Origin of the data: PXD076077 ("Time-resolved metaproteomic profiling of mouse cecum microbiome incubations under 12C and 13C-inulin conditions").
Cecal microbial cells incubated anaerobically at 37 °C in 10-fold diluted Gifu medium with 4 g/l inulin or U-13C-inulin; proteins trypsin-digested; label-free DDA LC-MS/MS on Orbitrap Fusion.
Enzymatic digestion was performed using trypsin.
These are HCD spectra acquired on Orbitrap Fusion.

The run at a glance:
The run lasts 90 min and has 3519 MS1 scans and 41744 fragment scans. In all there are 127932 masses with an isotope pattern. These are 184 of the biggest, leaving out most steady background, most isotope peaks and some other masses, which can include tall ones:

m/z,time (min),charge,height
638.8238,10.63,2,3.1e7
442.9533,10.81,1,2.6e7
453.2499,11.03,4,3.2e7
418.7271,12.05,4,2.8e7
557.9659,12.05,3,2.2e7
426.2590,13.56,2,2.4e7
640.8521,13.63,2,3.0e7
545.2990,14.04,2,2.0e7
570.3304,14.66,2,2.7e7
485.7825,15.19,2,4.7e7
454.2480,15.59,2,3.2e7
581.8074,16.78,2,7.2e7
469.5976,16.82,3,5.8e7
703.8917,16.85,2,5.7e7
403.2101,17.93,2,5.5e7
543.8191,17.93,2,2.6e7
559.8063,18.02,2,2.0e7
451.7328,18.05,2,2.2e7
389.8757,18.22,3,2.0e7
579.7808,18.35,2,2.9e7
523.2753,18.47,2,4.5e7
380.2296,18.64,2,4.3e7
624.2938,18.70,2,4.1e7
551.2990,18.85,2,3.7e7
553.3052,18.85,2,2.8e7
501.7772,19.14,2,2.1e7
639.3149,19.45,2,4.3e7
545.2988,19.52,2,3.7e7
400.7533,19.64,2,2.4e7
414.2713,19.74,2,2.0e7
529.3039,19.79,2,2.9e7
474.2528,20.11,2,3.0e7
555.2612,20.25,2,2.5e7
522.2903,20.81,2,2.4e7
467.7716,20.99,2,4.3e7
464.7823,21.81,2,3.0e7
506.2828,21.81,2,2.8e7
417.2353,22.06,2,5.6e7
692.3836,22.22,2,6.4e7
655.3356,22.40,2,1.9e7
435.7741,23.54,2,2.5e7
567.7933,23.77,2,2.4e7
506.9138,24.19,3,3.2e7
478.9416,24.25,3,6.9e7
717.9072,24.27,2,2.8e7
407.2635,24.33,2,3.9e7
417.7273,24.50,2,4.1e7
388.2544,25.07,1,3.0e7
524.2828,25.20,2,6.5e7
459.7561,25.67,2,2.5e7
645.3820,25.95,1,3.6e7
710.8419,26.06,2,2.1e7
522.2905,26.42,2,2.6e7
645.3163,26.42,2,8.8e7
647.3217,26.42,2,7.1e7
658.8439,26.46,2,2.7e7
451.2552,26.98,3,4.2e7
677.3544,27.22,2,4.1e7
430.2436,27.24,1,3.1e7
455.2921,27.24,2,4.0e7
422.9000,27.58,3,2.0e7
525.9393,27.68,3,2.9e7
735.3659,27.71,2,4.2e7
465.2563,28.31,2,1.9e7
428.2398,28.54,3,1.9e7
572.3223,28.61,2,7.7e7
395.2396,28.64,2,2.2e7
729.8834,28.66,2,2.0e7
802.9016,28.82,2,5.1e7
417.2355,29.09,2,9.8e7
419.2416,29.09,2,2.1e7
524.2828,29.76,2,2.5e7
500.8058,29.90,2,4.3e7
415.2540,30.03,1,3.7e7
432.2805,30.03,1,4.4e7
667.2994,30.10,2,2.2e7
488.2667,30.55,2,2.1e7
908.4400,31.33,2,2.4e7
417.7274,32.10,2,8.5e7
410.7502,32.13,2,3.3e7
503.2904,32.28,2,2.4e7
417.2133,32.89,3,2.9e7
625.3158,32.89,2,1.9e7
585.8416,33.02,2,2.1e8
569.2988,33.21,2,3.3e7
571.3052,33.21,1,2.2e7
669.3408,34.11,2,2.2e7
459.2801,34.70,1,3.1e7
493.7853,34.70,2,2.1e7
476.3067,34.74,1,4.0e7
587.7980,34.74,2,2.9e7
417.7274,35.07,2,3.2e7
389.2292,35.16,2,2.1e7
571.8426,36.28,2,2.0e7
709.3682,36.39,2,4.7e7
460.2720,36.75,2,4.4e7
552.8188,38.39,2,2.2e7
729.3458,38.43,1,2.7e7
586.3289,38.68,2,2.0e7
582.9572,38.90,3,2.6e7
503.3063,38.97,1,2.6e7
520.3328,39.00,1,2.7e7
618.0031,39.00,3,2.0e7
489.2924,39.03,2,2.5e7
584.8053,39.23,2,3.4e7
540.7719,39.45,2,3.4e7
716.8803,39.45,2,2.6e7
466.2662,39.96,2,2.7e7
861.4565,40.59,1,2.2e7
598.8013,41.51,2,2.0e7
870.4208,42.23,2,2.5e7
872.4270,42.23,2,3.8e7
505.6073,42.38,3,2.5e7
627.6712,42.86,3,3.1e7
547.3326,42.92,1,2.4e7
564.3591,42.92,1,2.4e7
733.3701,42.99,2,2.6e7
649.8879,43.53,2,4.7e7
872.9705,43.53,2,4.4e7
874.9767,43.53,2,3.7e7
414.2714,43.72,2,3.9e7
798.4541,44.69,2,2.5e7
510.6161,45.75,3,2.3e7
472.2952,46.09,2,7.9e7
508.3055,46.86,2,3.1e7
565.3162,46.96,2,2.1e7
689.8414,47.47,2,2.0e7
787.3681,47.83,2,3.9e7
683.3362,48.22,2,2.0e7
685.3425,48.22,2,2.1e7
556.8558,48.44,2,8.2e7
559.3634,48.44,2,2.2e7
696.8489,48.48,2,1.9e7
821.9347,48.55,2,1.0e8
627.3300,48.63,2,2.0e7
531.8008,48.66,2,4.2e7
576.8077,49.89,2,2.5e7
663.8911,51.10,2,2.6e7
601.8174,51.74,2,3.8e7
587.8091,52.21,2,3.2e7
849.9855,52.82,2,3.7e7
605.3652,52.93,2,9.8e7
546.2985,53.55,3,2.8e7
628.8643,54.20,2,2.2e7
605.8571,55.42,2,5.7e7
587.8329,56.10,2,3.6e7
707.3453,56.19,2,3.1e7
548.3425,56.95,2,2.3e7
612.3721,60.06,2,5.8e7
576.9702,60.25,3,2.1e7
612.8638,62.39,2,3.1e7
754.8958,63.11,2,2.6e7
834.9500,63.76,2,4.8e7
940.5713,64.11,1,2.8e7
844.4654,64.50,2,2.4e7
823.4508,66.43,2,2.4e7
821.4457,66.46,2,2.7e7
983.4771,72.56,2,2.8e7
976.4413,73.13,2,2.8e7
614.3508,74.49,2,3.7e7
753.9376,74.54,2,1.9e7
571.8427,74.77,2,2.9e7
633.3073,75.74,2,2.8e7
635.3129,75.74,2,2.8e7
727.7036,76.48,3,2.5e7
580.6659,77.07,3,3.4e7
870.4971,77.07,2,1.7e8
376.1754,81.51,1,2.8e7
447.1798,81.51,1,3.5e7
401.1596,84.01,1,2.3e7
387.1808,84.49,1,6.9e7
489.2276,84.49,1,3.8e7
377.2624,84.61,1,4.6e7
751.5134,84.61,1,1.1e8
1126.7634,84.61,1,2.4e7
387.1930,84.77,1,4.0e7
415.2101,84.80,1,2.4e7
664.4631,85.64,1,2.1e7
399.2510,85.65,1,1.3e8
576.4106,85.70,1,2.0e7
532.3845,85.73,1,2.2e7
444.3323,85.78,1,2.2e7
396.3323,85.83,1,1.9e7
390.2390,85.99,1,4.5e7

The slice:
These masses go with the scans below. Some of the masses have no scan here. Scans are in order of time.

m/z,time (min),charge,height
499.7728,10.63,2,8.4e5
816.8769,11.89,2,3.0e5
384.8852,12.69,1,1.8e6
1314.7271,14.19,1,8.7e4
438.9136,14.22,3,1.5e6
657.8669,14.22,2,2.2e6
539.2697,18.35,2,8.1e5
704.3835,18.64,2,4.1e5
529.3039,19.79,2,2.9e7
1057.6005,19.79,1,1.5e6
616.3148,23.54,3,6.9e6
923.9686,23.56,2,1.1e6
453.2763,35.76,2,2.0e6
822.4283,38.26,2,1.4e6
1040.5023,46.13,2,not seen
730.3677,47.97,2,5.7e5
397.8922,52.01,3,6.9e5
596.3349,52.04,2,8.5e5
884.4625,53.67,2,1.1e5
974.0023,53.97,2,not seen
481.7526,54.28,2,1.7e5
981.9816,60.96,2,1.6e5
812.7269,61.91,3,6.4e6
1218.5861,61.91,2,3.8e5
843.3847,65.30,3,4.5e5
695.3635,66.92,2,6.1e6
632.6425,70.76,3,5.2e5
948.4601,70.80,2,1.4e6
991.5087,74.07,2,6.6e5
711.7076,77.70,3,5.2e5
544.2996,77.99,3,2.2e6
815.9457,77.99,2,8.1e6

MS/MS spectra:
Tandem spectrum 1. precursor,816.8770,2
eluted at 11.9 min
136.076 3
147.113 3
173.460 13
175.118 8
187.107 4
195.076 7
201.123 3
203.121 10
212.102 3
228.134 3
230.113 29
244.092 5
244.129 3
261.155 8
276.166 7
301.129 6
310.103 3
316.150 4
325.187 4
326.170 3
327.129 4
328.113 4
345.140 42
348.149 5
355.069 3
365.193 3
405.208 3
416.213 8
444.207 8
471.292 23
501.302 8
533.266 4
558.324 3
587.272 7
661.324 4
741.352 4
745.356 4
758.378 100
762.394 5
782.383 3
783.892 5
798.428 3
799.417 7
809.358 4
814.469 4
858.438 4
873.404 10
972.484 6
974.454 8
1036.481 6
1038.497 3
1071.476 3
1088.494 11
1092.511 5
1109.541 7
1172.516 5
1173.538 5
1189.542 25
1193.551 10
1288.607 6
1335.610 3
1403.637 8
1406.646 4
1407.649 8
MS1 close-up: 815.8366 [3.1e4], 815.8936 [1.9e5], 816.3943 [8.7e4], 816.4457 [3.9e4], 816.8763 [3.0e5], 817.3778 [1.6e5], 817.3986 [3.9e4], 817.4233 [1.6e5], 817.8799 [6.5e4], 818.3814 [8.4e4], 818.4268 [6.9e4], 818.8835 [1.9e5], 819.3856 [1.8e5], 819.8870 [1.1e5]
Top hit: TQDVTNTDPGAQETR (99%)
Fragment ions: y1 (175.118), int. VT (201.123), b2-H2O (212.102), b2 (230.113), int. QD (244.092), y2 (276.166), int. DVT (316.150), b3-H2O (327.129), b3-NH3 (328.113), b3 (345.140), y3 (405.208), a4 (416.213), b4 (444.207), y4 (533.266), y5-NH3 (587.272), y6 (661.324), y7-NH3 (741.352), y7 (758.378), y8 (873.404), y9 (974.454), y10-NH3 (1071.476), y10 (1088.494), y11-NH3 (1172.516), y11 (1189.542), y12 (1288.607), y13 (1403.637)

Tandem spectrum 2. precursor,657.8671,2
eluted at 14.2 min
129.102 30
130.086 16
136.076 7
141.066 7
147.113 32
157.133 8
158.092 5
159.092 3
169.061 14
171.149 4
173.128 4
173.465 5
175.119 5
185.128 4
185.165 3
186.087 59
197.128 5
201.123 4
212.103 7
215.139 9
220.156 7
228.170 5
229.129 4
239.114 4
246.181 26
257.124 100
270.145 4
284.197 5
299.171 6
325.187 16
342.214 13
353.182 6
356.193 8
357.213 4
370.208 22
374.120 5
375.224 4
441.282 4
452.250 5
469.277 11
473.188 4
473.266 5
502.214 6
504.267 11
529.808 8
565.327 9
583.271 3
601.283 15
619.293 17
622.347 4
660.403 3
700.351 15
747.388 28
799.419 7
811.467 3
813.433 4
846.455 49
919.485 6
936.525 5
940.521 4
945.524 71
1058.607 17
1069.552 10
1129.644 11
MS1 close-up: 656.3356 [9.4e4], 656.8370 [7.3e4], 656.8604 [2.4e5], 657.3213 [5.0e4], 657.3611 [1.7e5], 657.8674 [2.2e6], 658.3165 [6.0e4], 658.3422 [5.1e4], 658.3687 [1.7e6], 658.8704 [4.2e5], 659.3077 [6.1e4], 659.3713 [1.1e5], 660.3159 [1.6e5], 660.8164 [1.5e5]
Top hit: ANAIVVKDEEVK (99%)
Fragment ions: y1-H2O (129.102), y1-NH3 (130.086), y1 (147.113), int. AI-CO (157.133), a2 (158.092), b2-NH3 (169.061), int. AI (185.128), b2 (186.087), y2-H2O (228.170), a3 (229.129), b3-H2O (239.114), y2 (246.181), b3 (257.124), int. AIV (284.197), int. NAI (299.171), a4 (342.214), b4-NH3 (353.182), y3-H2O (357.213), b4 (370.208), int. DEE (374.120), y3 (375.224), a5 (441.282), b5-NH3 (452.250), b5 (469.277), int. DEEV (473.188), y8(2+) (473.266), int. KDEE (502.214), y4 (504.267), y9(2+) (529.808), y10(2+) (565.327), y5-H2O (601.283), y5 (619.293), y11(2+) (622.347), y6 (747.388), b8 (811.467), y7 (846.455), y8 (945.524), y9 (1058.607), b10 (1069.552), y10 (1129.644)

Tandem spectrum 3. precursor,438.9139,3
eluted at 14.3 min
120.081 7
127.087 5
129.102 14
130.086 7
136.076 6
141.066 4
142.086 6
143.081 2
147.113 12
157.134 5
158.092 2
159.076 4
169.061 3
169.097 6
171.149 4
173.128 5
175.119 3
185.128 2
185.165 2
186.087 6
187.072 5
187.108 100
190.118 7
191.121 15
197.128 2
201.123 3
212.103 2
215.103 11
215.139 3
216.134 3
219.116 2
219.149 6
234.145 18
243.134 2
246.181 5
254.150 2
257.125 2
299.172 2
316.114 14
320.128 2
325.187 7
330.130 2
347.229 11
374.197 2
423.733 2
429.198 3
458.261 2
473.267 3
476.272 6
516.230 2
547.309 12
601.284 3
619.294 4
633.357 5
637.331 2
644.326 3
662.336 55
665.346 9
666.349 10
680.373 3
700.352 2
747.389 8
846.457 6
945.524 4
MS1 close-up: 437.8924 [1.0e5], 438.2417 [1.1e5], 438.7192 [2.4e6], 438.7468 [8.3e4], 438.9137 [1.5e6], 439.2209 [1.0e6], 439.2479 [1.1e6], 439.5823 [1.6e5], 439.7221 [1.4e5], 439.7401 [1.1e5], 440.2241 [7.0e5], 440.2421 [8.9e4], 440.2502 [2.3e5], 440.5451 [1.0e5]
Same neutral mass as scan 2, in a different charge state and at about the same time. Recurring here: scan 2's b3, y1, y2, y5, y6, y7, y8 and y8(2+).
Top hit: ANAIVVKDEEVK (90%)
Fragment ions: y1-H2O (129.102), y1-NH3 (130.086), y1 (147.113), a2 (158.092), b2-NH3 (169.061), b2 (186.087), y2 (246.181), b3 (257.125), y6(2+) (374.197), y7(2+) (423.733), y8(2+) (473.267), y5-H2O (601.284), y5 (619.294), y6 (747.389), y7 (846.457), y8 (945.524)

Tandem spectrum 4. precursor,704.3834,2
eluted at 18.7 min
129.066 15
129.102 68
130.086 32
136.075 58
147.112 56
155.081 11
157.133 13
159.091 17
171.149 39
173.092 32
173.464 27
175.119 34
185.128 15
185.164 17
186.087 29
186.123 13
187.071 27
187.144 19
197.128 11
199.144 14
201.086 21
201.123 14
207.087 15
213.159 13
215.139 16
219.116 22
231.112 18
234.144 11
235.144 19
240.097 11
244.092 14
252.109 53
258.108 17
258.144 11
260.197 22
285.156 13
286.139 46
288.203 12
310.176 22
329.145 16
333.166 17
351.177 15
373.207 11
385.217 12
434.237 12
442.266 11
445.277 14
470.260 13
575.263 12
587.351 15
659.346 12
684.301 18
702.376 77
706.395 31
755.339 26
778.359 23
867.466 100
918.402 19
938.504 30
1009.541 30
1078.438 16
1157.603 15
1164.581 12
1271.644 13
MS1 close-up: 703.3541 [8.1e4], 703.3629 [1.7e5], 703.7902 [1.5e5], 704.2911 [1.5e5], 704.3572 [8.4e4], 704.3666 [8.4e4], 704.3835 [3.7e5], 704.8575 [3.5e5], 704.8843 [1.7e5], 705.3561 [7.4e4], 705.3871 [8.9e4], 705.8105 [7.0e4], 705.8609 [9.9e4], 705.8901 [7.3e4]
Top hit: GQ[Deamidated]VLAAPGSIQTHK (98%)
Fragment ions: y1-H2O (129.102), y1-NH3 (130.086), y1 (147.112), b2 (187.071), a3 (258.144), b3 (286.139), y3 (385.217), y8(2+) (434.237), a5 (442.266), b5 (470.260), y8 (867.466), y9 (938.504), y10 (1009.541)

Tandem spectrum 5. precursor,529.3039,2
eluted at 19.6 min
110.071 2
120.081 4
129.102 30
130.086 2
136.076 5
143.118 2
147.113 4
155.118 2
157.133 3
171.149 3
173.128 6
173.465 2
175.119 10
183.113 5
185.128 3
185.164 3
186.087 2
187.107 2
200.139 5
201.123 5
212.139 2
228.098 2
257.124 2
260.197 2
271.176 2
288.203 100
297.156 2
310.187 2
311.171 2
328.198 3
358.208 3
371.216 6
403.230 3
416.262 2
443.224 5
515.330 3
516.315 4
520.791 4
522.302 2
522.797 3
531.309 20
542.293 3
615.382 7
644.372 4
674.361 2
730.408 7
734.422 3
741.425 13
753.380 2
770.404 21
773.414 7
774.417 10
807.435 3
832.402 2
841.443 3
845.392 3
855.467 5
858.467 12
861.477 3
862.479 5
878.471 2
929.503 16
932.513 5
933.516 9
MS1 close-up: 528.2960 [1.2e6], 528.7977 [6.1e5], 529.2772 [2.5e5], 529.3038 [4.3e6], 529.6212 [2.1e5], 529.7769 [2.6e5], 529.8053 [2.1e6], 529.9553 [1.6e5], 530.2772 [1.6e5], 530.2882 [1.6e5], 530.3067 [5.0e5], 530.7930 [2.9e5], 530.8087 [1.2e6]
Top hit: KAQDVLDIR (99%)
Fragment ions: y1 (175.119), b2-NH3 (183.113), b2 (200.139), y2-NH3 (271.176), y2 (288.203), b3-H2O (310.187), b3-NH3 (311.171), b3 (328.198), y3 (403.230), b4 (443.224), y4 (516.315), precursor-NH3(2+) (520.791), b5 (542.293), y5 (615.382), y6 (730.408), b7-NH3 (753.380), b7 (770.404), y7-NH3 (841.443), y7 (858.467), y8 (929.503)

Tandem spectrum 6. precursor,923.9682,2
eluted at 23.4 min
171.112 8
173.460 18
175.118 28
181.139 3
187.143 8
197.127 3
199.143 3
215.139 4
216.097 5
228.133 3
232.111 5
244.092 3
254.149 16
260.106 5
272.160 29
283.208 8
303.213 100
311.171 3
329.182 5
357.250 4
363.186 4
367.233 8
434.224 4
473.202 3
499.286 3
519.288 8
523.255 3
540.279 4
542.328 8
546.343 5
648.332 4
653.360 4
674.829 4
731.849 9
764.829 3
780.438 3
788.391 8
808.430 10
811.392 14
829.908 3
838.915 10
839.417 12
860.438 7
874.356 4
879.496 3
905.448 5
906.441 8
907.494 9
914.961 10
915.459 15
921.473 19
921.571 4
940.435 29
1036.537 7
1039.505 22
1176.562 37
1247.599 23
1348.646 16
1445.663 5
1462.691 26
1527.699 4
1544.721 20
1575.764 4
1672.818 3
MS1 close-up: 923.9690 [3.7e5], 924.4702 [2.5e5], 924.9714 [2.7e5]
Top hit: GITINTAHVEYETKN[Deamidated]R (95%)
Fragment ions: b2 (171.112), y1 (175.118), int. IT-CO (187.143), int. IT-H2O (197.127), int. IT (215.139), int. NT (216.097), int. IN (228.133), b3-H2O (254.149), b3 (272.160), int. TIN-H2O (311.171), int. TIN (329.182), b4-H2O (367.233), b5 (499.286), y4 (519.288), y5 (648.332), b7-H2O (653.360), y11(2+) (674.829), y12(2+) (731.849), a8 (780.438), y13(2+) (788.391), b8 (808.430), y6 (811.392), y14-H2O(2+) (829.908), y14(2+) (838.915), y14(2+)+i (839.417), b9 (907.494), precursor-H2O(2+) (914.961), precursor-NH3(2+) (915.459), y7 (940.435), b10 (1036.537), y8 (1039.505), y9 (1176.562), y10 (1247.599), y11 (1348.646), y12-NH3 (1445.663), y12 (1462.691), y13 (1575.764), b15 (1672.818)

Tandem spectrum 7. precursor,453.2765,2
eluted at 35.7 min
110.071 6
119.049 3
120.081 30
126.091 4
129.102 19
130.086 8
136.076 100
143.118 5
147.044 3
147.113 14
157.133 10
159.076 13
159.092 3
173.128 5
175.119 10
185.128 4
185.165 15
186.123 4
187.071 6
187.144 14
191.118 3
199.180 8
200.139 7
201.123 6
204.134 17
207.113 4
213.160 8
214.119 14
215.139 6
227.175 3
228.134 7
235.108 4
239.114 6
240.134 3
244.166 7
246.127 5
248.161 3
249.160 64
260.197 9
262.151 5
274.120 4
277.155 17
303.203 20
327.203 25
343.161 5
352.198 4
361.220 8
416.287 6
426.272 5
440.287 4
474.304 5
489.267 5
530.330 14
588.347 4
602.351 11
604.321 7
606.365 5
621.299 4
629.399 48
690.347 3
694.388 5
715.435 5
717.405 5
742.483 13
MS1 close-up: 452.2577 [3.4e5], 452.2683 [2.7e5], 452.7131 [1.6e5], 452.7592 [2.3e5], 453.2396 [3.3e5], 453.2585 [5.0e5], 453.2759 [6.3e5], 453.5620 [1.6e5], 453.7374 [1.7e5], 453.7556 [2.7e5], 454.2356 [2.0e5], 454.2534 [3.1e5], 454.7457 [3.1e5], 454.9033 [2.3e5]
Top hit: YLVNIVGK (99%)
Fragment ions: y1-H2O (129.102), y1-NH3 (130.086), immonium Y (136.076), y1 (147.113), int. LV-CO (185.165), y2-H2O (186.123), int. NI-CO (200.139), y2 (204.134), int. LV (213.160), int. VN (214.119), int. NI (228.134), a2 (249.160), b2 (277.155), y3 (303.203), int. LVN (327.203), y4 (416.287), int. VNIV (426.272), int. LVNI (440.287), y5 (530.330), y6 (629.399), y7 (742.483)

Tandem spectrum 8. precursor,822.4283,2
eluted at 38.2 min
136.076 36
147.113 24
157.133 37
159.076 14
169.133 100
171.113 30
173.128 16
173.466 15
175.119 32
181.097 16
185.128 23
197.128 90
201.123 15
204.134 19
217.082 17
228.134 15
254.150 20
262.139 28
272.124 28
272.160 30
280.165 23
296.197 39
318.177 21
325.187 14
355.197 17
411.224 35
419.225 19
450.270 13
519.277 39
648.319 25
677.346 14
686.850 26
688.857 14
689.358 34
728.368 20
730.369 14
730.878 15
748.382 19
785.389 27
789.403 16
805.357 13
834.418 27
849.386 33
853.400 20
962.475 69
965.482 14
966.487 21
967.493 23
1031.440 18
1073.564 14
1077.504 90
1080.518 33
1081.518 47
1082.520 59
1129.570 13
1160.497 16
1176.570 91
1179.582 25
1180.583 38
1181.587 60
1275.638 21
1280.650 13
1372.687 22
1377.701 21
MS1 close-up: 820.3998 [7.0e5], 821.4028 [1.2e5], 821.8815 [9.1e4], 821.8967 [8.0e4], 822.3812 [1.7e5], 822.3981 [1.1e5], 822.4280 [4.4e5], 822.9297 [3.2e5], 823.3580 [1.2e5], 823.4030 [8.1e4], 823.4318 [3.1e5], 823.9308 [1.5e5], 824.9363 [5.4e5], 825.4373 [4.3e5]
Top hit: IGTPVVDGASVEGTVDK (99%)
Fragment ions: y1 (147.113), b2 (171.113), b3-H2O (254.150), y2 (262.139), int. VDG (272.124), b3 (272.160), int. PVV (296.197), int. GTPV (355.197), int. PVVD (411.224), b5-H2O (450.270), y5 (519.277), y6 (648.319), y14(2+) (686.850), y15-H2O(2+) (728.368), y8 (834.418), y10 (962.475), y11 (1077.504), y12 (1176.570), y13 (1275.638), y14 (1372.687)

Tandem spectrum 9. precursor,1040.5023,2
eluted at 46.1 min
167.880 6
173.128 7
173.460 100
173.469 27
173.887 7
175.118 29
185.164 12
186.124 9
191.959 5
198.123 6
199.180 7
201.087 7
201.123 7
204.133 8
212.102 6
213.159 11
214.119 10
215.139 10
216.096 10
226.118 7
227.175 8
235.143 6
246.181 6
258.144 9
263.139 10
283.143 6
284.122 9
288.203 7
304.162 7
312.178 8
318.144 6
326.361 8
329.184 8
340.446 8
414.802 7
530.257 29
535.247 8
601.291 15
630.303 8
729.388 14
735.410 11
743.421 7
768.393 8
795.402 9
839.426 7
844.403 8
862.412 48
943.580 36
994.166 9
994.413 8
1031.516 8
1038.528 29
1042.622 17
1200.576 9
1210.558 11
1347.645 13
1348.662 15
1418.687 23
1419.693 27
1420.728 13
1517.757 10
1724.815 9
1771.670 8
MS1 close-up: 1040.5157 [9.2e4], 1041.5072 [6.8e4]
Top hit: no reliable match

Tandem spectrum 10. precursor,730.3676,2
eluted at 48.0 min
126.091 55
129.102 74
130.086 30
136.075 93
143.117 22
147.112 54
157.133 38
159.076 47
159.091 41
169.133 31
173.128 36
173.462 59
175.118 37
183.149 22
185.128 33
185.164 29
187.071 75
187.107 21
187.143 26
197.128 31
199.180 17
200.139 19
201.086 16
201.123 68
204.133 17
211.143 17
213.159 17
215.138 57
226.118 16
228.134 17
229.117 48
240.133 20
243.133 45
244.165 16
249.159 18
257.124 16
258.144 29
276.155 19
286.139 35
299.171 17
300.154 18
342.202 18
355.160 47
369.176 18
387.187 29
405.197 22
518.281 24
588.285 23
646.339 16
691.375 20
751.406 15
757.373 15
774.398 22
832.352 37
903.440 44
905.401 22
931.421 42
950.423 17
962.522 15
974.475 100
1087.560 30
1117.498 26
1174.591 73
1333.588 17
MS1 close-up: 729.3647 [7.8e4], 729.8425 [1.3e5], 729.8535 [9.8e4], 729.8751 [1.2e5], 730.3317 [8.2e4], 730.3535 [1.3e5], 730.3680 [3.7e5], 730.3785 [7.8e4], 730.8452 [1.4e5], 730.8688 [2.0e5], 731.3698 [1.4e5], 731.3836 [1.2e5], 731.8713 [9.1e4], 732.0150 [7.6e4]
Top hit: DAVSLAEQQIEEK (99%)
Fragment ions: y1-H2O (129.102), y1-NH3 (130.086), y1 (147.112), a2 (159.076), b2 (187.071), a3 (258.144), y2 (276.155), b3 (286.139), b4-H2O (355.160), y3-H2O (387.187), y3 (405.197), y4 (518.281), y5 (646.339), y6-NH3 (757.373), y6 (774.398), y7 (903.440), y8 (974.475), y9 (1087.560), y10 (1174.591)

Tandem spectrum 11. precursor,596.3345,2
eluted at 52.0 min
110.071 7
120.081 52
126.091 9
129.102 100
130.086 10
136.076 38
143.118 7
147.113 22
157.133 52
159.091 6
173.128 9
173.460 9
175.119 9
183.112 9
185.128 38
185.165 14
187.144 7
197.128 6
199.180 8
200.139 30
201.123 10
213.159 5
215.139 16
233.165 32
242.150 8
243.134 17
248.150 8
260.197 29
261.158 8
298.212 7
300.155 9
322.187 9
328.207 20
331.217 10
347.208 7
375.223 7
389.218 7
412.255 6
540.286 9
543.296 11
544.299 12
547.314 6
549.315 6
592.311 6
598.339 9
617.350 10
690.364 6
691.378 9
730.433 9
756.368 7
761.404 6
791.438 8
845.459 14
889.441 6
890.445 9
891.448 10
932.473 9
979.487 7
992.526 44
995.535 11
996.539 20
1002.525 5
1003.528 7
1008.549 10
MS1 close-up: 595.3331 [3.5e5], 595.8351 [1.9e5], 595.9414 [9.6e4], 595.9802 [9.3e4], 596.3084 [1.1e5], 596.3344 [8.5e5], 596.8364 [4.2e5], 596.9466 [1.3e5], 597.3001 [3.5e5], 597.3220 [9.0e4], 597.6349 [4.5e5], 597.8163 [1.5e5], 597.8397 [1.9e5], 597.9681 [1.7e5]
Top hit: AKFDILEDLK (99%)
Fragment ions: immonium F (120.081), y1-H2O (129.102), y1-NH3 (130.086), y1 (147.113), b2-NH3 (183.112), b2 (200.139), y2 (260.197), b3 (347.208), y3 (375.223), y5 (617.350), y6 (730.433), y7 (845.459), b8 (932.473), y8 (992.526)

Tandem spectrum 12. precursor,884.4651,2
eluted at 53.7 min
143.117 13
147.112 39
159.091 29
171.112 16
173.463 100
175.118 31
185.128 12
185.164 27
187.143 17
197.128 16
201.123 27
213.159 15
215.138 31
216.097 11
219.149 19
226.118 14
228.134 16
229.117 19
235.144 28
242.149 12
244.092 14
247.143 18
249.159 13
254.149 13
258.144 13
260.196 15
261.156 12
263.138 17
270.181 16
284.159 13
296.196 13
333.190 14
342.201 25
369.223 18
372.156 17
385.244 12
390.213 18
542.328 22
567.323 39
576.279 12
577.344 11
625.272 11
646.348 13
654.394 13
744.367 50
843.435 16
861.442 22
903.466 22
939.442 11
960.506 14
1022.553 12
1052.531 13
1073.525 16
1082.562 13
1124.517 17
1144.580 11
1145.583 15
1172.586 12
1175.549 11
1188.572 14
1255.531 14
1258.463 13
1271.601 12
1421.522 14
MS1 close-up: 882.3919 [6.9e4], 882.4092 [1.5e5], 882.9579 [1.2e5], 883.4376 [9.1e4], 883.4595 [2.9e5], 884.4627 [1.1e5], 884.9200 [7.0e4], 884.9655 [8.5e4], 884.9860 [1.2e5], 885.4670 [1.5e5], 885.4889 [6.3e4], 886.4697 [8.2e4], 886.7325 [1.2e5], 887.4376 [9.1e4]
Top hit: VGIIGHMDVVPAGEGWK selected as M+3 (99%)
Fragment ions: y1 (147.112), immonium W (159.091), b3 (270.181), y2 (333.190), y3 (390.213), y5 (576.279), b6 (577.344), y7 (744.367), y8 (843.435), y11 (1188.572)

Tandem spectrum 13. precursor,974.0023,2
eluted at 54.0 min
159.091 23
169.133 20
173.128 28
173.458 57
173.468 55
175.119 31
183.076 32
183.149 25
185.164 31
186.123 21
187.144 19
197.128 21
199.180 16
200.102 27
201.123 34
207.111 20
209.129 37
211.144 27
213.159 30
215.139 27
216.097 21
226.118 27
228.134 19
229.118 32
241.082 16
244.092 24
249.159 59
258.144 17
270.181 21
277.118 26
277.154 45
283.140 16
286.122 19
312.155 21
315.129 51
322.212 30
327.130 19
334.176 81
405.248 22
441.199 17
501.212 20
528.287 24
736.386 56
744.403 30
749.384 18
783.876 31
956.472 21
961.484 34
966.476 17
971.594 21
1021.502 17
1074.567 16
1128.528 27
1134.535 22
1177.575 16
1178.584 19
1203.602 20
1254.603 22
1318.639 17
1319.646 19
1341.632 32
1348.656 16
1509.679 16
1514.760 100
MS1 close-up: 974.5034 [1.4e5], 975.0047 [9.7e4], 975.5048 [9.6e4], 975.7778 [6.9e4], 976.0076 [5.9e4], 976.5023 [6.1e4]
Top hit: YIGVPVDEIGYNQPAGVR (90%)
Fragment ions: y1 (175.119), int. PAG (226.118), int. AGV (228.134), a2 (249.159), int. IGV (270.181), b2 (277.154), int. PVD (312.155), b3 (334.176), int. PVDE (441.199), y9 (961.484), y10 (1074.567), y11 (1203.602), y12 (1318.639), y12+i (1319.646), y14 (1514.760)

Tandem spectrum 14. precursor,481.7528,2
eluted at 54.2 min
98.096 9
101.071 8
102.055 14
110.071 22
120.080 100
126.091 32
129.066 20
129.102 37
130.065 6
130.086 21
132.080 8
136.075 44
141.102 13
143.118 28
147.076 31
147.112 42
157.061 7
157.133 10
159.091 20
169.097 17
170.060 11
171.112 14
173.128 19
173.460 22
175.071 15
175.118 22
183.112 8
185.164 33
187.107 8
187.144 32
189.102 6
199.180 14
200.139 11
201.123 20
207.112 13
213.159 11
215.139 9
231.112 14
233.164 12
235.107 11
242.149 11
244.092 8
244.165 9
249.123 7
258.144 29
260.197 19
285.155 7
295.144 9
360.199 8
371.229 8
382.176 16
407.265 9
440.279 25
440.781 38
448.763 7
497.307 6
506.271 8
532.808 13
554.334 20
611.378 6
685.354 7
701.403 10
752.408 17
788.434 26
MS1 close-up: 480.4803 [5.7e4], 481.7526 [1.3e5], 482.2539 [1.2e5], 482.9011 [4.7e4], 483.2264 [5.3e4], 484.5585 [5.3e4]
Top hit: SSSFFFIK (99%)
Fragment ions: immonium F (120.080), y1-H2O (129.102), y1-NH3 (130.086), a2 (147.076), y1 (147.112), b2-H2O (157.061), b2 (175.071), b3-H2O (244.092), y2 (260.197), int. SFF (382.176), y3 (407.265), y4 (554.334), y5 (701.403), y6 (788.434)

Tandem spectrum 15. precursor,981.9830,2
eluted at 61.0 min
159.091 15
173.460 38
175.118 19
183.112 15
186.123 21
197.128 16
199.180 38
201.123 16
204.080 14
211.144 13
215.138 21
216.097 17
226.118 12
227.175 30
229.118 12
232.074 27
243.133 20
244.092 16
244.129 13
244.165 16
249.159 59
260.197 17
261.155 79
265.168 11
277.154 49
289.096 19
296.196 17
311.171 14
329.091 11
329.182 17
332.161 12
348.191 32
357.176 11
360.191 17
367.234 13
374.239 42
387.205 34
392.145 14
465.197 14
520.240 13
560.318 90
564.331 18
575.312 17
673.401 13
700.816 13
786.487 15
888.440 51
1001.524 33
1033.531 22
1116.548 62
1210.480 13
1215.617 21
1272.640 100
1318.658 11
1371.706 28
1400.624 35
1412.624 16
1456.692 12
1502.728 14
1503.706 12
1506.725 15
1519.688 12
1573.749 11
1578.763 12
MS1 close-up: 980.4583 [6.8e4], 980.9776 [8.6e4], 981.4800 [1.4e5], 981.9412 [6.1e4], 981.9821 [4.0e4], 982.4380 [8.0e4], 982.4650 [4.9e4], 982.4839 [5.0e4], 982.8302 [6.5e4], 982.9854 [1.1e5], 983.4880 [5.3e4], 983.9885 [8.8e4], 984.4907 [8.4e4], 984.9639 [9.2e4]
Top hit: ILC[Carbamidomethyl]AGENDEGDLIWINK selected as M+3 (99%)
Fragment ions: immonium W (159.091), a2 (199.180), b2 (227.175), y2-NH3 (244.129), y2 (261.155), int. C[Carbamidomethyl]AG (289.096), y3 (374.239), b3 (387.205), y4 (560.318), y5 (673.401), y6 (786.487), b13 (1400.624), y14 (1573.749)

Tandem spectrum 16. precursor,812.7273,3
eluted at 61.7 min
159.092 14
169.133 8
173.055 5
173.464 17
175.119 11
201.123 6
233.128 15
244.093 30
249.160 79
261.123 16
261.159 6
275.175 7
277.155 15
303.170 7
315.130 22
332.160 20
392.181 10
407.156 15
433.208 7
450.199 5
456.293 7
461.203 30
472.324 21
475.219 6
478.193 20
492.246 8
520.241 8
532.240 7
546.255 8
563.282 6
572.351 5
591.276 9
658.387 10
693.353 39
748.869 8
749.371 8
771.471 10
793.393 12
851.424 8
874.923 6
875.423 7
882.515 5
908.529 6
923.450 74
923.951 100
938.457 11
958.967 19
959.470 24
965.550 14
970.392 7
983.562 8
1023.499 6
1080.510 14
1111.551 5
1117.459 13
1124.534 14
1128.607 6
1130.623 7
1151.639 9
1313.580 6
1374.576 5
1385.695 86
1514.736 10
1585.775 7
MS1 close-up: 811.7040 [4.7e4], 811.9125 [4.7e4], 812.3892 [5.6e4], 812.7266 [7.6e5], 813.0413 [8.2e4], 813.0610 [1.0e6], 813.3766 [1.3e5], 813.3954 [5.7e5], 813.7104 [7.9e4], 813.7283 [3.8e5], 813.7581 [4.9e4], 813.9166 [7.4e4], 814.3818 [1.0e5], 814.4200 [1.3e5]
Top hit: no reliable match

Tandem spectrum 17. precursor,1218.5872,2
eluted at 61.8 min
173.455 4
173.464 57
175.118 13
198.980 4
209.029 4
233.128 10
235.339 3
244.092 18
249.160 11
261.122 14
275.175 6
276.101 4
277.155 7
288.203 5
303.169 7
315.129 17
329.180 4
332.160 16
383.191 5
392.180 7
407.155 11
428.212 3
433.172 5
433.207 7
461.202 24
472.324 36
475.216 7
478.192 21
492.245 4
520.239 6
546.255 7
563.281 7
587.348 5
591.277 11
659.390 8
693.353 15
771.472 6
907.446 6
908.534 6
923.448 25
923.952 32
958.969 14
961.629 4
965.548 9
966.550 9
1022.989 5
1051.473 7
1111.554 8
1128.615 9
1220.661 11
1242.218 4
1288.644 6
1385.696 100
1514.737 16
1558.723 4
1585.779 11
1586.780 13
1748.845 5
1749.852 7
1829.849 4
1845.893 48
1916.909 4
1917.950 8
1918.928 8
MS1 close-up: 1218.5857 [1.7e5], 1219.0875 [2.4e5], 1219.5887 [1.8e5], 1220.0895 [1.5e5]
Top hit: unknown

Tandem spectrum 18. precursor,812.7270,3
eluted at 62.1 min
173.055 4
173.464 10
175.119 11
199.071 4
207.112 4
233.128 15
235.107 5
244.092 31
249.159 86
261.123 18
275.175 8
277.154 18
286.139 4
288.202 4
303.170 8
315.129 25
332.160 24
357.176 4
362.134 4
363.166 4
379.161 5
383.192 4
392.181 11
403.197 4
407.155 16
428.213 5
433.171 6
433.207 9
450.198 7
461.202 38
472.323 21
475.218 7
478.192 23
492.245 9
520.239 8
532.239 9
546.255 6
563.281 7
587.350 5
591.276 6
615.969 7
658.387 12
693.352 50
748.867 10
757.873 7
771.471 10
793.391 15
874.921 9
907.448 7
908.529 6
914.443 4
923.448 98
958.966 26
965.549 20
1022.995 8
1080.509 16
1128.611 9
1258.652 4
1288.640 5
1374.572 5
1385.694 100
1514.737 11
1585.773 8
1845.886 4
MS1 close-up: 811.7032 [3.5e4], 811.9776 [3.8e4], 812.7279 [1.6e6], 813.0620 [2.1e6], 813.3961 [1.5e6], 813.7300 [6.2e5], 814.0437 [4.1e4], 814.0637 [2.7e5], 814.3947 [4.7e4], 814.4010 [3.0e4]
Top hit: unassigned

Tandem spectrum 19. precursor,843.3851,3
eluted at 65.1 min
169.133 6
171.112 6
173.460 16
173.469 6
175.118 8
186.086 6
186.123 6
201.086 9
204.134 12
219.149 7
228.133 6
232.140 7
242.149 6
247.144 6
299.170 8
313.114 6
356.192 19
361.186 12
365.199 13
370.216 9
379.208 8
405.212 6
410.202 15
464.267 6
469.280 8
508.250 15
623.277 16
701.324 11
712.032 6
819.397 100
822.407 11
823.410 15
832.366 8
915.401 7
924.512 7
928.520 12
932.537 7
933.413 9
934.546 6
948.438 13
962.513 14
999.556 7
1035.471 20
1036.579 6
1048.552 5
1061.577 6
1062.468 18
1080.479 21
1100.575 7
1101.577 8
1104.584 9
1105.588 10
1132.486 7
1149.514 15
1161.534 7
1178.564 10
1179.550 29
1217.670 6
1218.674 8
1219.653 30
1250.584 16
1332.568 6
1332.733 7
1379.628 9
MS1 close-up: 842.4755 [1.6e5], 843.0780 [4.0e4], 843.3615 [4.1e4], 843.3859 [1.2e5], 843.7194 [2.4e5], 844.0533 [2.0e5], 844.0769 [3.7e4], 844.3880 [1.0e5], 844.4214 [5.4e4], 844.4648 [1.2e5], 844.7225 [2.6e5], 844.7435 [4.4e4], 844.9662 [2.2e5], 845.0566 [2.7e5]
Top hit: EGTYHIMTFVAENSEPVDEFGR (99%)
Fragment ions: int. VA (171.112), y1 (175.118), int. AE (201.086), int. FV-CO (219.149), y2 (232.140), int. FV (247.144), y3 (379.208), y7(2+) (410.202), y4 (508.250), y5 (623.277), b6 (701.324), y7 (819.397), b7 (832.366), b8-H2O (915.401), b8 (933.413), y8 (948.438), y9 (1035.471), b9-H2O (1062.468), b9 (1080.479), y10-NH3 (1132.486), y10 (1149.514), b10-H2O (1161.534), b10 (1179.550), b11 (1250.584), y12-NH3 (1332.568), b12 (1379.628)

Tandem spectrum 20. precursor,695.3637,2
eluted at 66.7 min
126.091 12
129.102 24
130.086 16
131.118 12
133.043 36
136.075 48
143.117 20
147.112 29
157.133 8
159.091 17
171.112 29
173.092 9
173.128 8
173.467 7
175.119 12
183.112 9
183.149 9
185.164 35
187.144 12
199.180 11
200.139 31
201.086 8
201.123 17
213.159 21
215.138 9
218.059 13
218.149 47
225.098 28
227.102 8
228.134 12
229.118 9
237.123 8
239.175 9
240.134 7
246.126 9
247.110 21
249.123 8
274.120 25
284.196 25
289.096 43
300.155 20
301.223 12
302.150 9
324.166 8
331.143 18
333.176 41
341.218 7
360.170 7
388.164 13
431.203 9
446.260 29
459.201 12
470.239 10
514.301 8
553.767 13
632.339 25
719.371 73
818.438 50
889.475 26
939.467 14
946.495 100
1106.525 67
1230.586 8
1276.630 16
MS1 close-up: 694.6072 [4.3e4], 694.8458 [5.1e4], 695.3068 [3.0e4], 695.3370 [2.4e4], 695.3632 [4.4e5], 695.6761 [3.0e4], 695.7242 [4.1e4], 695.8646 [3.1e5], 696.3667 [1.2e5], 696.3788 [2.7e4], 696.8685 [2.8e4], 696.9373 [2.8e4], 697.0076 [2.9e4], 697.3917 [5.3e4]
Top hit: LGLC[Carbamidomethyl]GAVSWLDAK (99%)
Fragment ions: y1-H2O (129.102), y1-NH3 (130.086), immonium C(cam) (133.043), a2 (143.117), y1 (147.112), immonium W (159.091), b2 (171.112), y2-H2O (200.139), y2-NH3 (201.123), int. C[Carbamidomethyl]G (218.059), y2 (218.149), int. GAV (228.134), int. LD (229.118), int. LC[Carbamidomethyl]-CO (246.126), int. LC[Carbamidomethyl] (274.120), b3 (284.196), int. C[Carbamidomethyl]GA (289.096), int. LDA (300.155), int. GLC[Carbamidomethyl] (331.143), y3 (333.176), int. GLC[Carbamidomethyl]G (388.164), y4 (446.260), y10(2+) (553.767), y5 (632.339), y6 (719.371), y7 (818.438), y8 (889.475), y9 (946.495), y10 (1106.525), y12 (1276.630)

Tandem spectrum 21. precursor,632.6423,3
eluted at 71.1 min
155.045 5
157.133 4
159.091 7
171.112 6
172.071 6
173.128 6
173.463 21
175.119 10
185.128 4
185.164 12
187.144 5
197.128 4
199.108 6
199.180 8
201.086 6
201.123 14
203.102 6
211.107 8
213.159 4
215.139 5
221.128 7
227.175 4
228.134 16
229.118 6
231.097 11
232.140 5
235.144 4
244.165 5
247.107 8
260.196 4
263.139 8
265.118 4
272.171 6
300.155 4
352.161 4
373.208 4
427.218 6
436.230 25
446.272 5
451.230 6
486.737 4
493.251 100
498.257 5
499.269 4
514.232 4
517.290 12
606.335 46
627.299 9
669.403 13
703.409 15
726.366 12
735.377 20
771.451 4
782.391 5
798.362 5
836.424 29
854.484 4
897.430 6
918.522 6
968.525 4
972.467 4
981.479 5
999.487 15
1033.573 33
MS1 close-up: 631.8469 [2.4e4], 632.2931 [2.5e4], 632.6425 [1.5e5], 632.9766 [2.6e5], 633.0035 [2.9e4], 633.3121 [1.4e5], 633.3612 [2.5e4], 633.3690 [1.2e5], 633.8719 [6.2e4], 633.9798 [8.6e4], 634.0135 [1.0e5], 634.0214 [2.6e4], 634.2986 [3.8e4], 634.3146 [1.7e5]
Top hit: GNPTVEAEVYTELGGFGR (99%)
Fragment ions: b2-NH3 (155.045), int. LG (171.112), b2 (172.071), int. TV-CO (173.128), y1 (175.119), int. PT (199.108), int. EA (201.086), int. TV (201.123), int. TE-CO (203.102), int. VE-H2O (211.107), int. LGG (228.134), int. VE (229.118), int. TE (231.097), y2 (232.140), int. VY-CO (235.144), int. YT-H2O (247.107), int. VY (263.139), int. YT (265.118), int. VEA (300.155), b4-H2O (352.161), int. PTVE (427.218), y4 (436.230), b5-H2O (451.230), y5 (493.251), int. PTVEA (498.257), y6 (606.335), int. PTVEAE (627.299), y7 (735.377), b8 (798.362), y8 (836.424), b9 (897.430), y9-H2O (981.479), y9 (999.487)

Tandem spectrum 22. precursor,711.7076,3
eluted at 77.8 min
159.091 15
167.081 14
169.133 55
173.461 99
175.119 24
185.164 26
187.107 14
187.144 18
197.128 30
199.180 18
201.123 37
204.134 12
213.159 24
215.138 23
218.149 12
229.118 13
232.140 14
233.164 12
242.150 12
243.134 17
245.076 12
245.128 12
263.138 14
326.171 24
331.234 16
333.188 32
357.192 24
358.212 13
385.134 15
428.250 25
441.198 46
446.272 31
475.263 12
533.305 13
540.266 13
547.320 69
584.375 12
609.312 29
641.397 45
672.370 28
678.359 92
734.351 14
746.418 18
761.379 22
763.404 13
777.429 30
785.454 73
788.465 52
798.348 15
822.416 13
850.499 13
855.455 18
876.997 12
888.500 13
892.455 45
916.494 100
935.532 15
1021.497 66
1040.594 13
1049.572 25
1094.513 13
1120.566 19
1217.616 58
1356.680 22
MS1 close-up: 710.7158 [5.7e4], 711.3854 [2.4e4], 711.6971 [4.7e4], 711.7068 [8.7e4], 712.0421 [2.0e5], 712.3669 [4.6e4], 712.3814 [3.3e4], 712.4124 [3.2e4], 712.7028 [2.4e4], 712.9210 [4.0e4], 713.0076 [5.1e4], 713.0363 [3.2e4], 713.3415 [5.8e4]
Top hit: QFDFLM[Oxidation]PSVNFFGPGVIAK selected as M+3 (90%)
Fragment ions: y2-NH3 (201.123), y2 (218.149), y3 (331.234), y6 (584.375), y7 (641.397), b6-CH4SO (734.351), y8 (788.465), b6 (798.348), y9 (935.532), y10 (1049.572)

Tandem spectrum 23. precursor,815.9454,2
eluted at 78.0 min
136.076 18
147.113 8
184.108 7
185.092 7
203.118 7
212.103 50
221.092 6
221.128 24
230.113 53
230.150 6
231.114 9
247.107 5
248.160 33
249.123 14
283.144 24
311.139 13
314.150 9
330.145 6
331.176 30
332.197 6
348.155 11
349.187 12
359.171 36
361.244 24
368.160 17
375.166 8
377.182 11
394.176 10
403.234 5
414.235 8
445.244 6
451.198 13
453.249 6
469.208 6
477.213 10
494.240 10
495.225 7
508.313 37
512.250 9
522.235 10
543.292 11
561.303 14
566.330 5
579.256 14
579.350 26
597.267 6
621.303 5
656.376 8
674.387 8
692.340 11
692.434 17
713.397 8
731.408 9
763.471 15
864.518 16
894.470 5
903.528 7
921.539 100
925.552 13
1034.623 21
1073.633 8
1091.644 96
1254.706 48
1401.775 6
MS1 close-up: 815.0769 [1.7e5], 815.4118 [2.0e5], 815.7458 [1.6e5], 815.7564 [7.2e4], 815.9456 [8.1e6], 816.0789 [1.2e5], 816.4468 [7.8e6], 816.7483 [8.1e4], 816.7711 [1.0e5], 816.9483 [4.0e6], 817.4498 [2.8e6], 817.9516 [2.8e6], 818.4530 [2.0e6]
Top hit: GATFYGIGTALAFITK (99%)
Fragment ions: immonium Y (136.076), y1 (147.113), b3-H2O (212.103), int. YG (221.092), int. TF-CO (221.128), b3 (230.113), y2-H2O (230.150), int. TF-H2O (231.114), y2 (248.160), int. TF (249.123), int. FY-CO (283.144), int. FY (311.139), int. LAF (332.197), a4 (349.187), b4-H2O (359.171), y3 (361.244), int. FYG (368.160), b4 (377.182), int. ALAF (403.234), int. TFYG (469.208), y4 (508.313), b5-H2O (522.235), b6-H2O (579.256), y5 (579.350), b6 (597.267), b7-H2O (692.340), y6 (692.434), y7 (763.471), y8 (864.518), y9-H2O (903.528), y9 (921.539), y10 (1034.623), y11-H2O (1073.633), y11 (1091.644), y12 (1254.706), y13 (1401.775)

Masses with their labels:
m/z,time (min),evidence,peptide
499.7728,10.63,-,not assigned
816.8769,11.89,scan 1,TQDVTNTDPGAQETR
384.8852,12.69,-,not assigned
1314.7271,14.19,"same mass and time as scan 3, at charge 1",ANAIVVKDEEVK
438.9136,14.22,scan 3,ANAIVVKDEEVK
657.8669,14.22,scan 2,ANAIVVKDEEVK
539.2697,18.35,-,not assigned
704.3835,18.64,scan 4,GQ[Deamidated]VLAAPGSIQTHK
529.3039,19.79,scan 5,KAQDVLDIR
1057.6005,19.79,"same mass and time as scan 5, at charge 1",KAQDVLDIR
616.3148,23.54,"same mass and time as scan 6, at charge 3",GITINTAHVEYETKN[Deamidated]R
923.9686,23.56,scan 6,GITINTAHVEYETKN[Deamidated]R
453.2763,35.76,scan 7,YLVNIVGK
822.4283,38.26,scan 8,IGTPVVDGASVEGTVDK
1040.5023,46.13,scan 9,not assigned
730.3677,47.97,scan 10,DAVSLAEQQIEEK
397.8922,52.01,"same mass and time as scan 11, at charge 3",AKFDILEDLK
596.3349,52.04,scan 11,AKFDILEDLK
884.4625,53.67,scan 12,VGIIGHMDVVPAGEGWK selected as M+3
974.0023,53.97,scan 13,YIGVPVDEIGYNQPAGVR
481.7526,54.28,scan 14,SSSFFFIK
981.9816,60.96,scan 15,ILC[Carbamidomethyl]AGENDEGDLIWINK selected as M+3
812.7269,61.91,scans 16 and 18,not assigned
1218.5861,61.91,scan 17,not assigned
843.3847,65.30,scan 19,EGTYHIMTFVAENSEPVDEFGR
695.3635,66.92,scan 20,LGLC[Carbamidomethyl]GAVSWLDAK
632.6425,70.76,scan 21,GNPTVEAEVYTELGGFGR
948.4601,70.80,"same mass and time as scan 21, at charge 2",GNPTVEAEVYTELGGFGR
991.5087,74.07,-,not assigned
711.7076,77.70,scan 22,QFDFLM[Oxidation]PSVNFFGPGVIAK selected as M+3
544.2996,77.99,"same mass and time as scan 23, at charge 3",GATFYGIGTALAFITK
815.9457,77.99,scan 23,GATFYGIGTALAFITK